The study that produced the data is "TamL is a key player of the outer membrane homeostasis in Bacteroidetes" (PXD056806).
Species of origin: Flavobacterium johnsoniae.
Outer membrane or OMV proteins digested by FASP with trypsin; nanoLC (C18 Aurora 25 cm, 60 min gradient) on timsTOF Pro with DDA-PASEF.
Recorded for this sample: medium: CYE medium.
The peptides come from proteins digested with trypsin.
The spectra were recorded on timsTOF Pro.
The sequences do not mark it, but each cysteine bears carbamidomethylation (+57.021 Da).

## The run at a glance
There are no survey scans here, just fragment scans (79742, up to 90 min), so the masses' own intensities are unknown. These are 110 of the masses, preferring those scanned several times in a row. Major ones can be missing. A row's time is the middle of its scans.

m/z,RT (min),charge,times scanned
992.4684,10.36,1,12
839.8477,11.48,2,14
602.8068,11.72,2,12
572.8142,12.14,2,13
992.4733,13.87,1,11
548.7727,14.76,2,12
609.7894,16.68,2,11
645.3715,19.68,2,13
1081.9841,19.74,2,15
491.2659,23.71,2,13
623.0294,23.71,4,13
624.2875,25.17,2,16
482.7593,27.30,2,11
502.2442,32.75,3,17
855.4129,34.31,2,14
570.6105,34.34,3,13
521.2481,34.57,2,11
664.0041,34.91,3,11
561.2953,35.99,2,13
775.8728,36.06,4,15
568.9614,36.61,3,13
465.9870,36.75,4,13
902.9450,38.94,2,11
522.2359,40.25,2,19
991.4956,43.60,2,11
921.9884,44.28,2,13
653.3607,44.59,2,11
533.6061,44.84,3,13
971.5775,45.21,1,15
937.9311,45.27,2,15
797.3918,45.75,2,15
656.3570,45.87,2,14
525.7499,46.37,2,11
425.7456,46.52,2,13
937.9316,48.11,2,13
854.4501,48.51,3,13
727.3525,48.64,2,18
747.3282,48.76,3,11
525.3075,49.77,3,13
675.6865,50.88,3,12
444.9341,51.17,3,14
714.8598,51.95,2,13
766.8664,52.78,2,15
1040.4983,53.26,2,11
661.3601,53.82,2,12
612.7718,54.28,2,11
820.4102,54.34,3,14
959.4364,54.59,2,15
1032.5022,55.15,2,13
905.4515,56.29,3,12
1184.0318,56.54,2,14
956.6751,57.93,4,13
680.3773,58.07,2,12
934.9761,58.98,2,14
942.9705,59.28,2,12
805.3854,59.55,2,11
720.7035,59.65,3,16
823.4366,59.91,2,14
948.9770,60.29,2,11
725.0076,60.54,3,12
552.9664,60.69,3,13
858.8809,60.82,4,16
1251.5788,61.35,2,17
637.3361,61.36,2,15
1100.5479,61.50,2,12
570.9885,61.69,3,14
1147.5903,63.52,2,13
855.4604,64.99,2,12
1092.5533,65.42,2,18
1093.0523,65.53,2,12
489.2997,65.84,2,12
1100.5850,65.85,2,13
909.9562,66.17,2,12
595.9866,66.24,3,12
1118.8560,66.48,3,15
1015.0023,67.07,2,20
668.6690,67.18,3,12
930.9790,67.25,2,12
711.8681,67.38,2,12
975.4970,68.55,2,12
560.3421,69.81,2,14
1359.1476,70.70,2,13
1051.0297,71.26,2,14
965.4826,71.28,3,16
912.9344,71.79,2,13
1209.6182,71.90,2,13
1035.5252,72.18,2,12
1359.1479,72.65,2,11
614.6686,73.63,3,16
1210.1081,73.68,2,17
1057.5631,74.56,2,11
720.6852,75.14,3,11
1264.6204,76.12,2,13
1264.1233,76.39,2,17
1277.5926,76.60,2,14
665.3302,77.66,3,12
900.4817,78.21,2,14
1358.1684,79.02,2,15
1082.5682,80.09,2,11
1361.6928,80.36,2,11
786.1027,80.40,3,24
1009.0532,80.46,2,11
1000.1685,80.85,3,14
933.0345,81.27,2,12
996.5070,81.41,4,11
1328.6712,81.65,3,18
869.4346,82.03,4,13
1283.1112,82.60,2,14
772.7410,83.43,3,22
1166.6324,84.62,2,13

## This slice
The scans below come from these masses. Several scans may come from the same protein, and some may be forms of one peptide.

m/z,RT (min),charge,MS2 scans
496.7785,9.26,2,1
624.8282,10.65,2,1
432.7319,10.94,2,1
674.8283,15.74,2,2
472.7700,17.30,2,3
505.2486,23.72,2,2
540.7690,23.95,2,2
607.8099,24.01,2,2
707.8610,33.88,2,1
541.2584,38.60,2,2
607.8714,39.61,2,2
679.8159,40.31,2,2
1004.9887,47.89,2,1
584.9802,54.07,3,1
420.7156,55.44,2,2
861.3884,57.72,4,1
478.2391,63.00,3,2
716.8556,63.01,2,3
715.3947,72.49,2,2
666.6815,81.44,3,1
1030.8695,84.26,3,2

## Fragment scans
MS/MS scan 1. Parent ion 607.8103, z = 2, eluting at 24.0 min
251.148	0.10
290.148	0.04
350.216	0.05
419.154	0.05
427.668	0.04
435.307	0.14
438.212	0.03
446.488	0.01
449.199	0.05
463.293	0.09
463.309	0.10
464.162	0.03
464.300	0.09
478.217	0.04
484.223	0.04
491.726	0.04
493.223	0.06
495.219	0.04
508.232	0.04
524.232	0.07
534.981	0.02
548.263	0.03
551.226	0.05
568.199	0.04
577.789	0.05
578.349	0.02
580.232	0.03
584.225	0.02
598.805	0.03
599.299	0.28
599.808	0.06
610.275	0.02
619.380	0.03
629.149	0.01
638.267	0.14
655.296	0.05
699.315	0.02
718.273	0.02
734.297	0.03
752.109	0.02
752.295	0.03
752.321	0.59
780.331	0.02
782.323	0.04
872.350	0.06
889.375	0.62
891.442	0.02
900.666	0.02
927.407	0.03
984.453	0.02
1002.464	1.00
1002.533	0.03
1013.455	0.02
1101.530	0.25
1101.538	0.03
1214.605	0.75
Putative peptide: IVLHNNSMMR
Certainty: near certain
Protein: Multicopper oxidase, type 3 (Fjoh_3078, A5FFC4)
Matched peaks: 251.148 -> int(LH), 350.216 -> int(VLH), 435.307 -> a_4, 463.309 -> b_4, 464.162 -> int(NSMM), 493.223 -> y_8-NH3++, 524.232 -> y_4, 598.805 -> p-H2O++, 599.299 -> p-NH3++, 638.267 -> y_5, 734.297 -> y_6-H2O, 752.321 -> y_6, 872.350 -> y_7-NH3, 889.375 -> y_7, 891.442 -> b_8-H2O, 984.453 -> y_8-H2O, 1002.464 -> y_8, 1101.530 -> y_9

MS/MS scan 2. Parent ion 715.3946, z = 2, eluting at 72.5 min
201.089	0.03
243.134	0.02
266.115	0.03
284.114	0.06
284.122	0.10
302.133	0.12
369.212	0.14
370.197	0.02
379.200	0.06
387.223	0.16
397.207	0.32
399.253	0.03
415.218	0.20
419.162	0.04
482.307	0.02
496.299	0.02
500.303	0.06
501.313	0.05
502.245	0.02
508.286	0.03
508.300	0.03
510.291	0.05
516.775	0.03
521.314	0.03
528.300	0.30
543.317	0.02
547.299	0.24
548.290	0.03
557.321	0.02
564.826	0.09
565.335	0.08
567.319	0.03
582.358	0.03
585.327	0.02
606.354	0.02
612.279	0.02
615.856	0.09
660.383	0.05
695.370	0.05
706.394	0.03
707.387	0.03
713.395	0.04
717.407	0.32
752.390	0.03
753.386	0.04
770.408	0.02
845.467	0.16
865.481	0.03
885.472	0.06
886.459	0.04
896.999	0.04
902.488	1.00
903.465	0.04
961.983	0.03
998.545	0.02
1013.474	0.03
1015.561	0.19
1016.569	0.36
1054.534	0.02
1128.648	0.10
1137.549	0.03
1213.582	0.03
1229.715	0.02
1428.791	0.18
Putative peptide: EATIIGQGIGMALR
Certainty: near certain
Protein: 3-methyl-2-oxobutanoate dehydrogenase (2-methylpropanoyl-transferring) (Fjoh_4512, A5FBA2)
Matched peaks: 201.089 -> b_2, 284.122 -> b_3-H2O, 302.133 -> b_3, 387.223 -> a_4, 397.207 -> b_4-H2O, 415.218 -> b_4, 500.303 -> a_5, 508.286 -> y_10++, 510.291 -> b_5-H2O, 528.300 -> b_5, 547.299 -> y_5, 564.826 -> y_11++, 567.319 -> b_6-H2O, 585.327 -> b_6, 606.354 -> y_12-H2O++, 660.383 -> y_6, 695.370 -> b_7-H2O, 706.394 -> p-H2O++, 713.395 -> b_7, 717.407 -> y_7, 752.390 -> b_8-H2O, 753.386 -> b_8-NH3, 770.408 -> b_8, 845.467 -> y_8, 865.481 -> b_9-H2O, 885.472 -> y_9-NH3, 902.488 -> y_9, 998.545 -> y_10-NH3, 1015.561 -> y_10, 1054.534 -> b_11-NH3, 1128.648 -> y_11, 1229.715 -> y_12

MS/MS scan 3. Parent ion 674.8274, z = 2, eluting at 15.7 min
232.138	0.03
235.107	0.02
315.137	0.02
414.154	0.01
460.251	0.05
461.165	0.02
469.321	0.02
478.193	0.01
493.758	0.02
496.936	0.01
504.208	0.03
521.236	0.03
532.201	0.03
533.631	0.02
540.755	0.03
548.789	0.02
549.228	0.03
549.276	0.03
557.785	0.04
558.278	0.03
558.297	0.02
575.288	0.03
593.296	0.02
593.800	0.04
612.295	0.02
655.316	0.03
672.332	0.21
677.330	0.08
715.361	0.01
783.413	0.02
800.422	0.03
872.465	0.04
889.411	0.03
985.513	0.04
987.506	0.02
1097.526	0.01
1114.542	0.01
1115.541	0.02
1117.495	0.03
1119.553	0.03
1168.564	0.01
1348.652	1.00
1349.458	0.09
Putative peptide: YAENAKPDLDGR
Certainty: near certain
Protein: 3-methyl-2-oxobutanoate dehydrogenase (2-methylpropanoyl-transferring) (Fjoh_4512, A5FBA2)
Matched peaks: 232.138 -> y_2, 235.107 -> b_2, 460.251 -> y_4, 461.165 -> b_4-NH3, 478.193 -> b_4, 521.236 -> a_5, 532.201 -> b_5-NH3, 549.228 -> b_5, 549.276 -> y_10-NH3++, 557.785 -> y_10++, 575.288 -> y_5, 593.296 -> y_11++, 655.316 -> y_6-NH3, 672.332 -> y_6, 677.330 -> b_6, 783.413 -> y_7-NH3, 800.422 -> y_7, 889.411 -> b_8, 985.513 -> y_9, 1097.526 -> y_10-NH3, 1114.542 -> y_10, 1115.541 -> y_10 isotope, 1117.495 -> b_10, 1168.564 -> y_11-NH3, 1348.652 -> p

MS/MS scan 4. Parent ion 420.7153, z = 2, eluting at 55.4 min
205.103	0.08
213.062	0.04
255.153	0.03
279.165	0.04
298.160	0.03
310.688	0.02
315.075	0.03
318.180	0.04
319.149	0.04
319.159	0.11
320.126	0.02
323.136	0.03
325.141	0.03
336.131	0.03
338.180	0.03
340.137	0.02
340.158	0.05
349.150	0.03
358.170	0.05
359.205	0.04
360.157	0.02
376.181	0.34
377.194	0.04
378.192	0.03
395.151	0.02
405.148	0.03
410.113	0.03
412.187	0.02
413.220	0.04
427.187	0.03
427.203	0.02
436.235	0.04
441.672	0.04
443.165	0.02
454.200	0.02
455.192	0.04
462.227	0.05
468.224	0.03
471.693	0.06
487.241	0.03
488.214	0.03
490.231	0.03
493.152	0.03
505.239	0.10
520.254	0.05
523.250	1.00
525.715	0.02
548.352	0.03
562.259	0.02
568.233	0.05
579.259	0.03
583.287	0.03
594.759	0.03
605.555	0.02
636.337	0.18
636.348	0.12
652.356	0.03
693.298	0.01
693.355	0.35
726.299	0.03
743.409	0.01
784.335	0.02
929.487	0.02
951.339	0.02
Putative peptide: FGIFGDGK
Certainty: near certain
Protein: 3-methyl-2-oxobutanoate dehydrogenase (2-methylpropanoyl-transferring) (Fjoh_4512, A5FBA2)
Matched peaks: 318.180 -> b_3, 319.159 -> y_3, 338.180 -> y_7-H2O++, 358.170 -> y_4-H2O, 376.181 -> y_4, 505.239 -> y_5-H2O, 523.250 -> y_5, 636.337 -> y_6, 693.355 -> y_7

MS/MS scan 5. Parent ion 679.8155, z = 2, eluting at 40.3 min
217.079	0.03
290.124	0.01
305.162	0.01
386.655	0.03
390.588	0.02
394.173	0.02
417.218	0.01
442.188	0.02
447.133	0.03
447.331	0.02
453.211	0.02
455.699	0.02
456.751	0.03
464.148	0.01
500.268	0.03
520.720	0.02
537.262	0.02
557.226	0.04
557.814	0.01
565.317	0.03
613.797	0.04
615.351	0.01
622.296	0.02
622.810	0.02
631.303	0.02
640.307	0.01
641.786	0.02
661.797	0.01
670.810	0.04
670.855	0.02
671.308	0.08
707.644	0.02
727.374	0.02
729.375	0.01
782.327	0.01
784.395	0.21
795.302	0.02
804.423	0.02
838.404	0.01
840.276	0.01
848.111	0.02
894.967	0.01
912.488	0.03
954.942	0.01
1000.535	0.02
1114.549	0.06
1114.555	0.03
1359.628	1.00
Putative peptide: DEDSKGYEIFR
Certainty: near certain
Protein: 3-methyl-2-oxobutanoate dehydrogenase (2-methylpropanoyl-transferring) (Fjoh_4512, A5FBA2)
Matched peaks: 217.079 -> a_2, 305.162 -> y_2-NH3, 447.133 -> b_4, 456.751 -> y_7++, 500.268 -> y_8++, 557.226 -> b_5-H2O, 613.797 -> y_10-NH3++, 622.296 -> y_10++, 670.810 -> p-H2O++, 671.308 -> p-NH3++, 727.374 -> y_5, 784.395 -> y_6, 795.302 -> b_7, 912.488 -> y_7, 1114.555 -> y_9

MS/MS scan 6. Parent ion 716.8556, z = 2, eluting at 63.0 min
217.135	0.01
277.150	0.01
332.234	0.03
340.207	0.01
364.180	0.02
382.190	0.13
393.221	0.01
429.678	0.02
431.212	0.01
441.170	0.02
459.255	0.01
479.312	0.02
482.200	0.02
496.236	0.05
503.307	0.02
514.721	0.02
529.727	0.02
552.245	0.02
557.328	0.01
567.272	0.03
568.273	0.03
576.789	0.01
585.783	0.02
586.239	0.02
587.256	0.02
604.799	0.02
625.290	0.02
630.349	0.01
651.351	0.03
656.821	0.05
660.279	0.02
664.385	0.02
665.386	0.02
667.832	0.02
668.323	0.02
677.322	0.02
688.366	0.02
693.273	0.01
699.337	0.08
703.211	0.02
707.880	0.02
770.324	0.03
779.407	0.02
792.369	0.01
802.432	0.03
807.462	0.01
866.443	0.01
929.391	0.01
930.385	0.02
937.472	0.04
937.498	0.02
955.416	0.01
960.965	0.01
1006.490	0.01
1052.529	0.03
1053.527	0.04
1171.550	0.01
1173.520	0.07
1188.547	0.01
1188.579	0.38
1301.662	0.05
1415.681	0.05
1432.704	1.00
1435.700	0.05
Putative peptide: MLHNASDWFAIK
Certainty: near certain
Protein: Multicopper oxidase, type 3 (Fjoh_3078, A5FFC4)
Matched peaks: 217.135 -> a_2, 364.180 -> b_3-H2O, 382.190 -> b_3, 496.236 -> b_4, 567.272 -> b_5, 585.783 -> y_10-H2O++, 587.256 -> b_10++, 664.385 -> y_5, 779.407 -> y_6, 866.443 -> y_7, 937.472 -> y_8, 955.416 -> b_8, 1171.550 -> y_10-NH3, 1173.520 -> b_10, 1188.579 -> y_10, 1301.662 -> y_11, 1432.704 -> p

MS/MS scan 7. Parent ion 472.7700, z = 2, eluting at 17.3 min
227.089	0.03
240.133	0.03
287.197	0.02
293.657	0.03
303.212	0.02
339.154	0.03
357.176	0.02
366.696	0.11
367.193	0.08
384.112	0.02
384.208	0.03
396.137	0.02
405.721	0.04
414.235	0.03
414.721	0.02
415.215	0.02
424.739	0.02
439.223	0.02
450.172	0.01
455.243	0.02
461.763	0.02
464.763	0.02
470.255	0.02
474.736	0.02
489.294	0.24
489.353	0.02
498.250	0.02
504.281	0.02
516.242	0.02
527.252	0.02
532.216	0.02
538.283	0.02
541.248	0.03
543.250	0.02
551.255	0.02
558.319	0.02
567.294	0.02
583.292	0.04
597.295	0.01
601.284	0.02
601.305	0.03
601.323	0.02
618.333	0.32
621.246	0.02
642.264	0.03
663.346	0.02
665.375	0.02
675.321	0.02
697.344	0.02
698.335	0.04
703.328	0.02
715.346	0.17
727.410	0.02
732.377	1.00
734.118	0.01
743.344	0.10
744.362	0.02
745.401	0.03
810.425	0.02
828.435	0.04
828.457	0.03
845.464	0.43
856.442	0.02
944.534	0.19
Putative peptide: VLNEWKR
Certainty: near certain
Protein: Multicopper oxidase, type 3 (Fjoh_3078, A5FFC4)
Matched peaks: 303.212 -> y_2, 357.176 -> int(LNE), 366.696 -> y_5++, 414.235 -> y_6-H2O++, 414.721 -> y_6-NH3++, 439.223 -> b_4-NH3, 489.294 -> y_3, 601.305 -> y_4-NH3, 618.333 -> y_4, 715.346 -> y_5-NH3, 732.377 -> y_5, 828.435 -> y_6-NH3, 845.464 -> y_6, 944.534 -> p

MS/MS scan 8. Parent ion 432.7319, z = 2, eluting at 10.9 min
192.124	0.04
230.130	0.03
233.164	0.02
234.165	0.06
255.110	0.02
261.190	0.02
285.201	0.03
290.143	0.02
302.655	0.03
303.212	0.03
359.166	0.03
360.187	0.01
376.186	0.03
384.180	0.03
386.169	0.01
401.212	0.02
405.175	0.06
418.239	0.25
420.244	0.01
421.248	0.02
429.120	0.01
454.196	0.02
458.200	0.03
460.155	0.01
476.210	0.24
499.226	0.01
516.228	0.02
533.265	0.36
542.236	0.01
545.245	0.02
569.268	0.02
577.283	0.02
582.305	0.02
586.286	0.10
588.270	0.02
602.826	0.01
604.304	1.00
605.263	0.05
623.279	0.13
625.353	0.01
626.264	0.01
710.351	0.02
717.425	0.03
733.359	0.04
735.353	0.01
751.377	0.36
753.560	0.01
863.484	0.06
Putative peptide: LFADDRK
Certainty: very likely
Protein: Multicopper oxidase, type 3 (Fjoh_3078, A5FFC4)
Matched peaks: 233.164 -> a_2, 285.201 -> y_2-H2O, 302.655 -> y_5++, 303.212 -> y_2, 376.186 -> y_6++, 401.212 -> y_3-NH3, 418.239 -> y_3, 458.200 -> int(ADDR), 533.265 -> y_4, 586.286 -> y_5-H2O, 604.304 -> y_5, 733.359 -> y_6-H2O, 751.377 -> y_6

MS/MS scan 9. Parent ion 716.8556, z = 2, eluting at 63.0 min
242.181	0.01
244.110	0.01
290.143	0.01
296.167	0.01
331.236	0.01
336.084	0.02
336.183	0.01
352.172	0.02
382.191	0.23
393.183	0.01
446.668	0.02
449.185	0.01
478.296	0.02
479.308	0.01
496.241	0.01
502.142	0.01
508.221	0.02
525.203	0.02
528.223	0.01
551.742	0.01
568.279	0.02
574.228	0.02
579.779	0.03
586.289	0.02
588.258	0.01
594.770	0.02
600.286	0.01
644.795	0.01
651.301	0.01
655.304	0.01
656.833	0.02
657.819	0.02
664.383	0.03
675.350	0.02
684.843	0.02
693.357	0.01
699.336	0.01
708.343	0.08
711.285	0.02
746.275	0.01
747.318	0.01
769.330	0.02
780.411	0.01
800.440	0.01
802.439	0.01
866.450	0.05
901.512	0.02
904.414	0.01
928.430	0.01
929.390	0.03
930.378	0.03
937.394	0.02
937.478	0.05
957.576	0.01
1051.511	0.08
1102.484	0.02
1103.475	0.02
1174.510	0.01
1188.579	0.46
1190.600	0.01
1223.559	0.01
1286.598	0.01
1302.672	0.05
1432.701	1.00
Same precursor as scan 6 and at about the same time. Recurring here: scan 6's b_3, y_5, y_8 and y_10.
Putative peptide: MLHNASDWFAIK
Certainty: near certain
Protein: Multicopper oxidase, type 3 (Fjoh_3078, A5FFC4)
Matched peaks: 331.236 -> y_3, 382.191 -> b_3, 449.185 -> int(DWF), 551.742 -> b_9++, 664.383 -> y_5, 708.343 -> p-NH3++, 769.330 -> b_7, 937.394 -> b_8-H2O, 937.478 -> y_8, 1051.511 -> y_9, 1102.484 -> b_9, 1188.579 -> y_10, 1286.598 -> b_11, 1432.701 -> p

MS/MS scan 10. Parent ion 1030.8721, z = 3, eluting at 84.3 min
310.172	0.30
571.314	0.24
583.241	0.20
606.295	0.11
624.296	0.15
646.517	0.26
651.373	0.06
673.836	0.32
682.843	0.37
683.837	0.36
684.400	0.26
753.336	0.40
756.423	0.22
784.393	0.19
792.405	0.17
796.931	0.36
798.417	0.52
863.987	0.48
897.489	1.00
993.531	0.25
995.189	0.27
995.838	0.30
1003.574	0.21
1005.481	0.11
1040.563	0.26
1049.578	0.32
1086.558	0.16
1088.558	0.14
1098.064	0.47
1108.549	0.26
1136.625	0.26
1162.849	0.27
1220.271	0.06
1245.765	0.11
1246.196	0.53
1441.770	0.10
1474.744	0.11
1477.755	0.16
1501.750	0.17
Putative peptide: LLVIDEDVPGGASAYILQQILEEQDAYK
Certainty: very likely
Protein: 3-methyl-2-oxobutanoate dehydrogenase (2-methylpropanoyl-transferring) (Fjoh_4512, A5FBA2)
Matched peaks: 310.172 -> y_2, 606.295 -> y_5-H2O, 624.296 -> y_5, 673.836 -> y_11-H2O++, 682.843 -> y_11++, 753.336 -> y_6, 798.417 -> b_7, 897.489 -> b_8, 1088.558 -> y_20-H2O++, 1108.549 -> y_9, 1477.755 -> y_12

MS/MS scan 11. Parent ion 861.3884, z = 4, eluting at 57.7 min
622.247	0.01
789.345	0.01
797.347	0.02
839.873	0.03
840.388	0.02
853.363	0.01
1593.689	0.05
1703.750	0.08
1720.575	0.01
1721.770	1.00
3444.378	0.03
Putative peptide: KAQCINCHNTPYFSDNQFHNDGQTLFGTK
Certainty: toss-up
Protein: Methylamine utilization protein MauG (BKM63_15530, A0A1J7C5Z8), if the peptide is right
Matched peaks: 1703.750 -> b_14-H2O, 1721.770 -> b_14

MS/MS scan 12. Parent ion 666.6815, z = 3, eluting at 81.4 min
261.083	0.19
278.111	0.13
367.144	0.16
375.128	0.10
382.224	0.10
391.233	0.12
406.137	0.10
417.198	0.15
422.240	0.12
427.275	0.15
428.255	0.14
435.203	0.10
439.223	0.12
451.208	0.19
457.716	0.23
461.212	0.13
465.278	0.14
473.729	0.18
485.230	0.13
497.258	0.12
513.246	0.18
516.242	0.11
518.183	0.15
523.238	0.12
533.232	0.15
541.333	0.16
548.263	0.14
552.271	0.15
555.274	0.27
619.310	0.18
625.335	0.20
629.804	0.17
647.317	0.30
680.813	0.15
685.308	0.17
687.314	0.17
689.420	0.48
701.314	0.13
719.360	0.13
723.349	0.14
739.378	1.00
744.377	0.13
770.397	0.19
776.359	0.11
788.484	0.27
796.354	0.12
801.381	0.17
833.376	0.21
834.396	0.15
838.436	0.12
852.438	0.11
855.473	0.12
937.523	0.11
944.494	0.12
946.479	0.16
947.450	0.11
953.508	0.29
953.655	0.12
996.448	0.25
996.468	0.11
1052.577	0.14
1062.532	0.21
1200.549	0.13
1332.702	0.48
Putative peptide: YNANALADIVTLNYAMLK
Certainty: very likely
Protein: Multicopper oxidase, type 3 (Fjoh_3078, A5FFC4)
Matched peaks: 261.083 -> b_2-NH3, 278.111 -> b_2, 391.233 -> y_3, 625.335 -> y_5, 647.317 -> b_6, 739.378 -> y_6, 833.376 -> b_8, 953.508 -> y_8, 1052.577 -> y_9

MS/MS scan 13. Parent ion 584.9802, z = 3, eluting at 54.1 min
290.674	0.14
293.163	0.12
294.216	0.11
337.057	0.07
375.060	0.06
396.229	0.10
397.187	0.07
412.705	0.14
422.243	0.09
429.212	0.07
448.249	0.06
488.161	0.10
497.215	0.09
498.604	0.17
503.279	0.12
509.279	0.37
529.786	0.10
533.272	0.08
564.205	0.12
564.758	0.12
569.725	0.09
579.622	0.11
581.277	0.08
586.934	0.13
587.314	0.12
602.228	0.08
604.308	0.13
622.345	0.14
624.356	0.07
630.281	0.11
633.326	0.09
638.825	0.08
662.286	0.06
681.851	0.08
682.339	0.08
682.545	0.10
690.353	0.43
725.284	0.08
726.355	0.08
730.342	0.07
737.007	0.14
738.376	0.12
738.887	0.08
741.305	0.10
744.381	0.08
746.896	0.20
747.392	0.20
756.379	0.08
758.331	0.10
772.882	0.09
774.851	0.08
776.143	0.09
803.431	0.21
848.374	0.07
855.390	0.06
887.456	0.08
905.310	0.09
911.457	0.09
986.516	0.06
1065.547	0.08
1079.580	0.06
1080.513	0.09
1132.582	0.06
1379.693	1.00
Putative peptide: FLINGKNESQLSQFK
Certainty: near certain
Protein: Multicopper oxidase, type 3 (Fjoh_3078, A5FFC4)
Matched peaks: 422.243 -> y_3, 429.212 -> int(GKNE), 509.279 -> y_4, 622.345 -> y_5, 633.326 -> y_11++, 690.353 -> y_12++, 738.376 -> y_13-NH3++, 746.896 -> y_13++, 747.392 -> y_13++ isotope, 803.431 -> y_14++, 1080.513 -> y_9, 1379.693 -> y_12

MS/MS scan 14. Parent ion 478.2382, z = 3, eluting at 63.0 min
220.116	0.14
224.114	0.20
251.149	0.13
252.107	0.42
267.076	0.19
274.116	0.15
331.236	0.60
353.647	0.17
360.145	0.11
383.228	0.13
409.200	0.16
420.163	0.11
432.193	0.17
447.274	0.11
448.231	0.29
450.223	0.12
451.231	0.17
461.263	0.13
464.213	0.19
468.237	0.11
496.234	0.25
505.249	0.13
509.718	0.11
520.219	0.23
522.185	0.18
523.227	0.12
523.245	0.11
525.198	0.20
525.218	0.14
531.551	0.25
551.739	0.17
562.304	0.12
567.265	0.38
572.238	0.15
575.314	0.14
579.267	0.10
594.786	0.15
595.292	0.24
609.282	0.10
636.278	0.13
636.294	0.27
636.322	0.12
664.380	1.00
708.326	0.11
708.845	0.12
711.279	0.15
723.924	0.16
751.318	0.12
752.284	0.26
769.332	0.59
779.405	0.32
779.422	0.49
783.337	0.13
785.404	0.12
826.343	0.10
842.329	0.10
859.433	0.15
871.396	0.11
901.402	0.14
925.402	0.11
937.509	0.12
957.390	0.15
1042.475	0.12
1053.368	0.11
The same neutral mass as scan 6, at another charge and at about the same time. The peaks in common include scan 6's b_4, b_5, y_5 and y_6.
Putative peptide: MLHNASDWFAIK
Certainty: near certain
Protein: Multicopper oxidase, type 3 (Fjoh_3078, A5FFC4)
Matched peaks: 331.236 -> y_3, 468.237 -> a_4, 496.234 -> b_4, 520.219 -> int(DWFA), 551.739 -> b_9++, 567.265 -> b_5, 594.786 -> y_10++, 636.294 -> b_6-H2O, 664.380 -> y_5, 751.318 -> b_7-H2O, 769.332 -> b_7, 779.405 -> y_6

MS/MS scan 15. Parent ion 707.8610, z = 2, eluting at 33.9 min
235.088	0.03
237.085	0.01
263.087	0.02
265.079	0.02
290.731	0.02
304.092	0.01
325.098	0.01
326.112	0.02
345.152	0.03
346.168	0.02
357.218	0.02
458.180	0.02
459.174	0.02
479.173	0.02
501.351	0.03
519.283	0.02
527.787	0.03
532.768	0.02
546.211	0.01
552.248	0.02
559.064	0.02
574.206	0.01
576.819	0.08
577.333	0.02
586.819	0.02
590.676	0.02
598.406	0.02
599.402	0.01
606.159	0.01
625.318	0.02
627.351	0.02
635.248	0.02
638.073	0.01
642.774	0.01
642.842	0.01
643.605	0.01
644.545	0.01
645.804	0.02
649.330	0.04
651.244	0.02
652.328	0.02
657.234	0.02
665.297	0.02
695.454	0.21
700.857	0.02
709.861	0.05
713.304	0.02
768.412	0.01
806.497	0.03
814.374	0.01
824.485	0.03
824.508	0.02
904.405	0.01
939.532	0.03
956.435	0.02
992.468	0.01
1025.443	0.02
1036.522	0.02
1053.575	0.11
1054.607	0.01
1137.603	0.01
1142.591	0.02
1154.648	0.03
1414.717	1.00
Putative peptide: MMVNDEPPKVVR
Certainty: near certain
Protein: Multicopper oxidase, type 3 (Fjoh_3078, A5FFC4)
Matched peaks: 263.087 -> b_2, 458.180 -> b_4-H2O, 459.174 -> b_4-NH3, 501.351 -> y_4, 574.206 -> b_5-NH3, 576.819 -> y_10++, 598.406 -> y_5, 695.454 -> y_6, 806.497 -> y_7-H2O, 824.508 -> y_7, 939.532 -> y_8, 1025.443 -> b_9-NH3, 1036.522 -> y_9-NH3, 1053.575 -> y_9, 1414.717 -> p

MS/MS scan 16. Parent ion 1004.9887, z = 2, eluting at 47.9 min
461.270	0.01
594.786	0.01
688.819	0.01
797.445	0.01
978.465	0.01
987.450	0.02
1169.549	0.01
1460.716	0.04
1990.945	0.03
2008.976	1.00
Putative peptide: FSSNLHSESAQNVFSVQK
Certainty: toss-up
Protein: 3-methyl-2-oxobutanoate dehydrogenase (2-methylpropanoyl-transferring) (Fjoh_4512, A5FBA2), if the peptide is right
Matched peaks: 461.270 -> y_4, 1460.716 -> y_13, 2008.976 -> p

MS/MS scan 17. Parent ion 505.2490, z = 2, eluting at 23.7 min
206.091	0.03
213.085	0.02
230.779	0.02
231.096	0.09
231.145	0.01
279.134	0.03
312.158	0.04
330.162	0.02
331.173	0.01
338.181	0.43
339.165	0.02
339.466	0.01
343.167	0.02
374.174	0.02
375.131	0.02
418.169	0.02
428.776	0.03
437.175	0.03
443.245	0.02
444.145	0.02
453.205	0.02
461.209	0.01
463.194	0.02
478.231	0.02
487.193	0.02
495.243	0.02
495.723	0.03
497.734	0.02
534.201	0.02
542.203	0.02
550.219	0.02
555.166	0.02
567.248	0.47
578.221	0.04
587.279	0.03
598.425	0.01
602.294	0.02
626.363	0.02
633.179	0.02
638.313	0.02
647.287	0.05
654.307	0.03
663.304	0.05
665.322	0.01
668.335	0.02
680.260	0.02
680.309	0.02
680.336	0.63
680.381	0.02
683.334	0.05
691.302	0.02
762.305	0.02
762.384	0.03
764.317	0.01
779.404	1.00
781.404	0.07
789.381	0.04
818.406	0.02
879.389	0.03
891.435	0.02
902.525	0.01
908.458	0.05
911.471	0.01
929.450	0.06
Putative peptide: TEVLNDYR
Certainty: near certain
Protein: 3-methyl-2-oxobutanoate dehydrogenase (2-methylpropanoyl-transferring) (Fjoh_4512, A5FBA2)
Matched peaks: 213.085 -> b_2-H2O, 231.096 -> b_2, 312.158 -> b_3-H2O, 330.162 -> b_3, 338.181 -> y_2, 443.245 -> b_4, 453.205 -> y_3, 550.219 -> y_4-NH3, 567.248 -> y_4, 654.307 -> b_6-H2O, 663.304 -> y_5-NH3, 680.336 -> y_5, 762.384 -> y_6-NH3, 779.404 -> y_6, 891.435 -> y_7-NH3, 908.458 -> y_7

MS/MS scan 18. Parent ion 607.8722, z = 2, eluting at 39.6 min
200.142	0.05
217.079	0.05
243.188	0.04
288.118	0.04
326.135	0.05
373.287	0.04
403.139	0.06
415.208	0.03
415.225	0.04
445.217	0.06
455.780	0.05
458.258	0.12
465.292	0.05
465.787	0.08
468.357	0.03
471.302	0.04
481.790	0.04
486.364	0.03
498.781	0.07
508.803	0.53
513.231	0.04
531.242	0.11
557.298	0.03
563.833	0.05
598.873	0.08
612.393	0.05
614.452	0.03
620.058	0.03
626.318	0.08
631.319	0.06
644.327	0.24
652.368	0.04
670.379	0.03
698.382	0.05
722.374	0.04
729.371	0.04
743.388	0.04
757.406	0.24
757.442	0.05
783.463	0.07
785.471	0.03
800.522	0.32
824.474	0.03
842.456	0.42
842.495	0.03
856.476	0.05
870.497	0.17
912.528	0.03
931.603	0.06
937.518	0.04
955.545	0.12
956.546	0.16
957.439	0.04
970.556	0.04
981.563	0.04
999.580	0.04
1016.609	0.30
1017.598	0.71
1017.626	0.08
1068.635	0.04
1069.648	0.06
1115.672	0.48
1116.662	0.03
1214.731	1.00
Putative peptide: VVSEADKILIK
Certainty: near certain
Protein: Multicopper oxidase, type 3 (Fjoh_3078, A5FFC4)
Matched peaks: 288.118 -> int(SEA), 373.287 -> y_3, 415.225 -> b_4, 465.292 -> y_8++, 468.357 -> y_4-H2O, 486.364 -> y_4, 508.803 -> y_9++, 598.873 -> p-H2O++, 614.452 -> y_5, 729.371 -> b_7, 800.522 -> y_7, 842.456 -> b_8, 912.528 -> y_8-NH3, 937.518 -> b_9-H2O, 955.545 -> b_9, 999.580 -> y_9-NH3, 1016.609 -> y_9, 1068.635 -> b_10, 1115.672 -> y_10, 1214.731 -> p

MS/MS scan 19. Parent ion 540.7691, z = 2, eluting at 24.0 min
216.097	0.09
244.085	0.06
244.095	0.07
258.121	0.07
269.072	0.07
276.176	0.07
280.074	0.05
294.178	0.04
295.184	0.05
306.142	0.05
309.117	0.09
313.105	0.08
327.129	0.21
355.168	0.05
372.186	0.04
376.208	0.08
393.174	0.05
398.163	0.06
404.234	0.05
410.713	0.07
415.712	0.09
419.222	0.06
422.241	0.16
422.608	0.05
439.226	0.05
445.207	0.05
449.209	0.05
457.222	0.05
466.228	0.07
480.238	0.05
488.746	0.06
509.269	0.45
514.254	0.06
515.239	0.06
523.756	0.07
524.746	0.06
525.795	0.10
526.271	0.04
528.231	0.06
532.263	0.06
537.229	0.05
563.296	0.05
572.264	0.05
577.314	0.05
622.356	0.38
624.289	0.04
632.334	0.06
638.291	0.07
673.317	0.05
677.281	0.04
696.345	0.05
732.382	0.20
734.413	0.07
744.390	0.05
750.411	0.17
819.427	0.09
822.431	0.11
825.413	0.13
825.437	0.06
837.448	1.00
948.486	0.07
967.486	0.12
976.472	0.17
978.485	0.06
Against scan 13, the neutral mass is about 672.40 Da lighter. Recurring here: scan 13's y_3, y_4 and y_5.
Putative peptide: NESQLSQFK
Certainty: near certain
Protein: Multicopper oxidase, type 3 (Fjoh_3078, A5FFC4)
Matched peaks: 216.097 -> a_2, 244.095 -> b_2, 294.178 -> y_2, 410.713 -> y_7-NH3++, 419.222 -> y_7++, 422.241 -> y_3, 509.269 -> y_4, 532.263 -> p-NH3++, 572.264 -> b_5, 622.356 -> y_5, 750.411 -> y_6, 819.427 -> y_7-H2O, 837.448 -> y_7, 948.486 -> y_8-H2O

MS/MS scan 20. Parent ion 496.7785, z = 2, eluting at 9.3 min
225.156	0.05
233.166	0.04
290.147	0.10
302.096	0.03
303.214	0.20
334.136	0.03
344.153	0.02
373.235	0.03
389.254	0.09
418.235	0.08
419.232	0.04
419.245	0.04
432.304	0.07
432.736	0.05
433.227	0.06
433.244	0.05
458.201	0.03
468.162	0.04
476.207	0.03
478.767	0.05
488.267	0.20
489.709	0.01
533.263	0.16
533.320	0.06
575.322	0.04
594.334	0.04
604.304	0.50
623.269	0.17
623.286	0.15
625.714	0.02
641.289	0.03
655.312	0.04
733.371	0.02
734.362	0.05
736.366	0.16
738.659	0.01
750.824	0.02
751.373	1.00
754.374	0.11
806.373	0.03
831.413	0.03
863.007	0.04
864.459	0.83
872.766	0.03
Compared with scan 8, the neutral mass is about 128.09 Da heavier. The peaks in common include that scan's y_2, y_3, y_4, y_5 and y_6.
Putative peptide: KLFADDRK
Certainty: near certain
Protein: Multicopper oxidase, type 3 (Fjoh_3078, A5FFC4)
Matched peaks: 225.156 -> b_2-NH3, 302.096 -> int(ADD), 303.214 -> y_2, 389.254 -> b_3, 418.235 -> y_3, 432.736 -> y_7++, 458.201 -> int(ADDR), 488.267 -> p-NH3++, 533.263 -> y_4, 575.322 -> b_5, 604.304 -> y_5, 733.371 -> y_6-H2O, 751.373 -> y_6, 864.459 -> y_7

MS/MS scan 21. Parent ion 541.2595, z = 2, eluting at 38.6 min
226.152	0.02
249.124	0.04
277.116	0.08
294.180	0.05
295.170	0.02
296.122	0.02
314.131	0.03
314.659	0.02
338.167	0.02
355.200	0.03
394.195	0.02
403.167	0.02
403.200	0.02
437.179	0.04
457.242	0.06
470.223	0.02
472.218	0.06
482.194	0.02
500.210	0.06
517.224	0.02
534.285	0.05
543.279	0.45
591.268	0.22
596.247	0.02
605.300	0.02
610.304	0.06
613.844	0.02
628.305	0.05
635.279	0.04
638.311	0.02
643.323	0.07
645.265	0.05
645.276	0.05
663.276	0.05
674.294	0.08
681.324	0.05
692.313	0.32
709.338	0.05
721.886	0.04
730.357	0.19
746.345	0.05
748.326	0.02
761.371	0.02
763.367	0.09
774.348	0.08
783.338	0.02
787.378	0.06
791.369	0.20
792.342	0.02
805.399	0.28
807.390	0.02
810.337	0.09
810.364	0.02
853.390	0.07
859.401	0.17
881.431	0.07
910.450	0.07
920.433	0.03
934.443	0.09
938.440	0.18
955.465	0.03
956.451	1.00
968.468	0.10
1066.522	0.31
Putative peptide: FELTGNMNR
Certainty: near certain
Protein: Multicopper oxidase, type 3 (Fjoh_3078, A5FFC4)
Matched peaks: 249.124 -> a_2, 277.116 -> b_2, 394.195 -> y_7-H2O++, 403.200 -> y_7++, 517.224 -> y_4-NH3, 591.268 -> y_5, 645.276 -> b_6-NH3, 674.294 -> y_6-H2O, 692.313 -> y_6, 787.378 -> y_7-H2O, 805.399 -> y_7, 934.443 -> y_8

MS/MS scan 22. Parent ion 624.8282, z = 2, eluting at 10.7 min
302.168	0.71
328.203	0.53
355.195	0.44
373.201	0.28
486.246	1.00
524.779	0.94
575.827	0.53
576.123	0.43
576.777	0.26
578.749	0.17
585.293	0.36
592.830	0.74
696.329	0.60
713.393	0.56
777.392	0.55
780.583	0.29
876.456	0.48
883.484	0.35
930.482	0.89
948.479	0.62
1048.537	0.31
Putative peptide: TVTAVKEEM(+15.99)PK
Certainty: very likely
Protein: Multicopper oxidase, type 3 (Fjoh_3078, A5FFC4)
Matched peaks: 302.168 -> b_3, 355.195 -> b_4-H2O, 373.201 -> b_4, 524.779 -> y_9++, 585.293 -> y_5-CH4SO, 592.830 -> p-CH4SO++, 777.392 -> y_6, 876.456 -> y_7, 930.482 -> y_8-NH3, 1048.537 -> y_9

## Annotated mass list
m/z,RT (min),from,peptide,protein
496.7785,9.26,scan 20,KLFADDRK,"Multicopper oxidase, type 3 (A5FFC4)"
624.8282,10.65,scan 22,TVTAVKEEM(+15.99)PK,"Multicopper oxidase, type 3 (A5FFC4)"
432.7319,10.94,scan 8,LFADDRK,"Multicopper oxidase, type 3 (A5FFC4)"
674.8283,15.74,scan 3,YAENAKPDLDGR,3-methyl-2-oxobutanoate dehydrogenase (2-methylpropanoyl-transferring) (A5FBA2)
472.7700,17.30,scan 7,VLNEWKR,"Multicopper oxidase, type 3 (A5FFC4)"
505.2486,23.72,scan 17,TEVLNDYR,3-methyl-2-oxobutanoate dehydrogenase (2-methylpropanoyl-transferring) (A5FBA2)
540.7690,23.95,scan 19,NESQLSQFK,"Multicopper oxidase, type 3 (A5FFC4)"
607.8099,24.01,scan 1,IVLHNNSMMR,"Multicopper oxidase, type 3 (A5FFC4)"
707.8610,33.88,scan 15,MMVNDEPPKVVR,"Multicopper oxidase, type 3 (A5FFC4)"
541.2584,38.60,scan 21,FELTGNMNR,"Multicopper oxidase, type 3 (A5FFC4)"
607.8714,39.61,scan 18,VVSEADKILIK,"Multicopper oxidase, type 3 (A5FFC4)"
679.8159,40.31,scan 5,DEDSKGYEIFR,3-methyl-2-oxobutanoate dehydrogenase (2-methylpropanoyl-transferring) (A5FBA2)
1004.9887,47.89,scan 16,FSSNLHSESAQNVFSVQK (uncertain),"3-methyl-2-oxobutanoate dehydrogenase (2-methylpropanoyl-transferring) (A5FBA2), if the peptide is right"
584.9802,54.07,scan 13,FLINGKNESQLSQFK,"Multicopper oxidase, type 3 (A5FFC4)"
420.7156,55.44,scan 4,FGIFGDGK,3-methyl-2-oxobutanoate dehydrogenase (2-methylpropanoyl-transferring) (A5FBA2)
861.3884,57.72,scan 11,KAQCINCHNTPYFSDNQFHNDGQTLFGTK (only a guess),"Methylamine utilization protein MauG (A0A1J7C5Z8), if the peptide is right"
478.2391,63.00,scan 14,MLHNASDWFAIK,"Multicopper oxidase, type 3 (A5FFC4)"
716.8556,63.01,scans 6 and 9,MLHNASDWFAIK,"Multicopper oxidase, type 3 (A5FFC4)"
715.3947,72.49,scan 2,EATIIGQGIGMALR,3-methyl-2-oxobutanoate dehydrogenase (2-methylpropanoyl-transferring) (A5FBA2)
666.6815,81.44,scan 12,YNANALADIVTLNYAMLK,"Multicopper oxidase, type 3 (A5FFC4)"
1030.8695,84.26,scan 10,LLVIDEDVPGGASAYILQQILEEQDAYK,3-methyl-2-oxobutanoate dehydrogenase (2-methylpropanoyl-transferring) (A5FBA2)

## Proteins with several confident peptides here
- Scans 1, 6, 7, 8, 9, 12, 13, 14, 15, 18, 19, 20, 21 and 22: 12 peptides of Multicopper oxidase, type 3 (Fjoh_3078, A5FFC4). These scans cover residues 81-91, 124-135, 285-296, 316-322, 336-350, 526-543, 561-569, 578-588, 595-604 and 689-696 of its 871 residues.
- Scans 2, 3, 4, 5, 10 and 17: 6 peptides of 3-methyl-2-oxobutanoate dehydrogenase (2-methylpropanoyl-transferring) (Fjoh_4512, A5FBA2). These scans cover residues 17-24, 47-54, 243-253, 461-472, 525-538 and 723-750 of its 804 residues. Scan 16 may belong here too.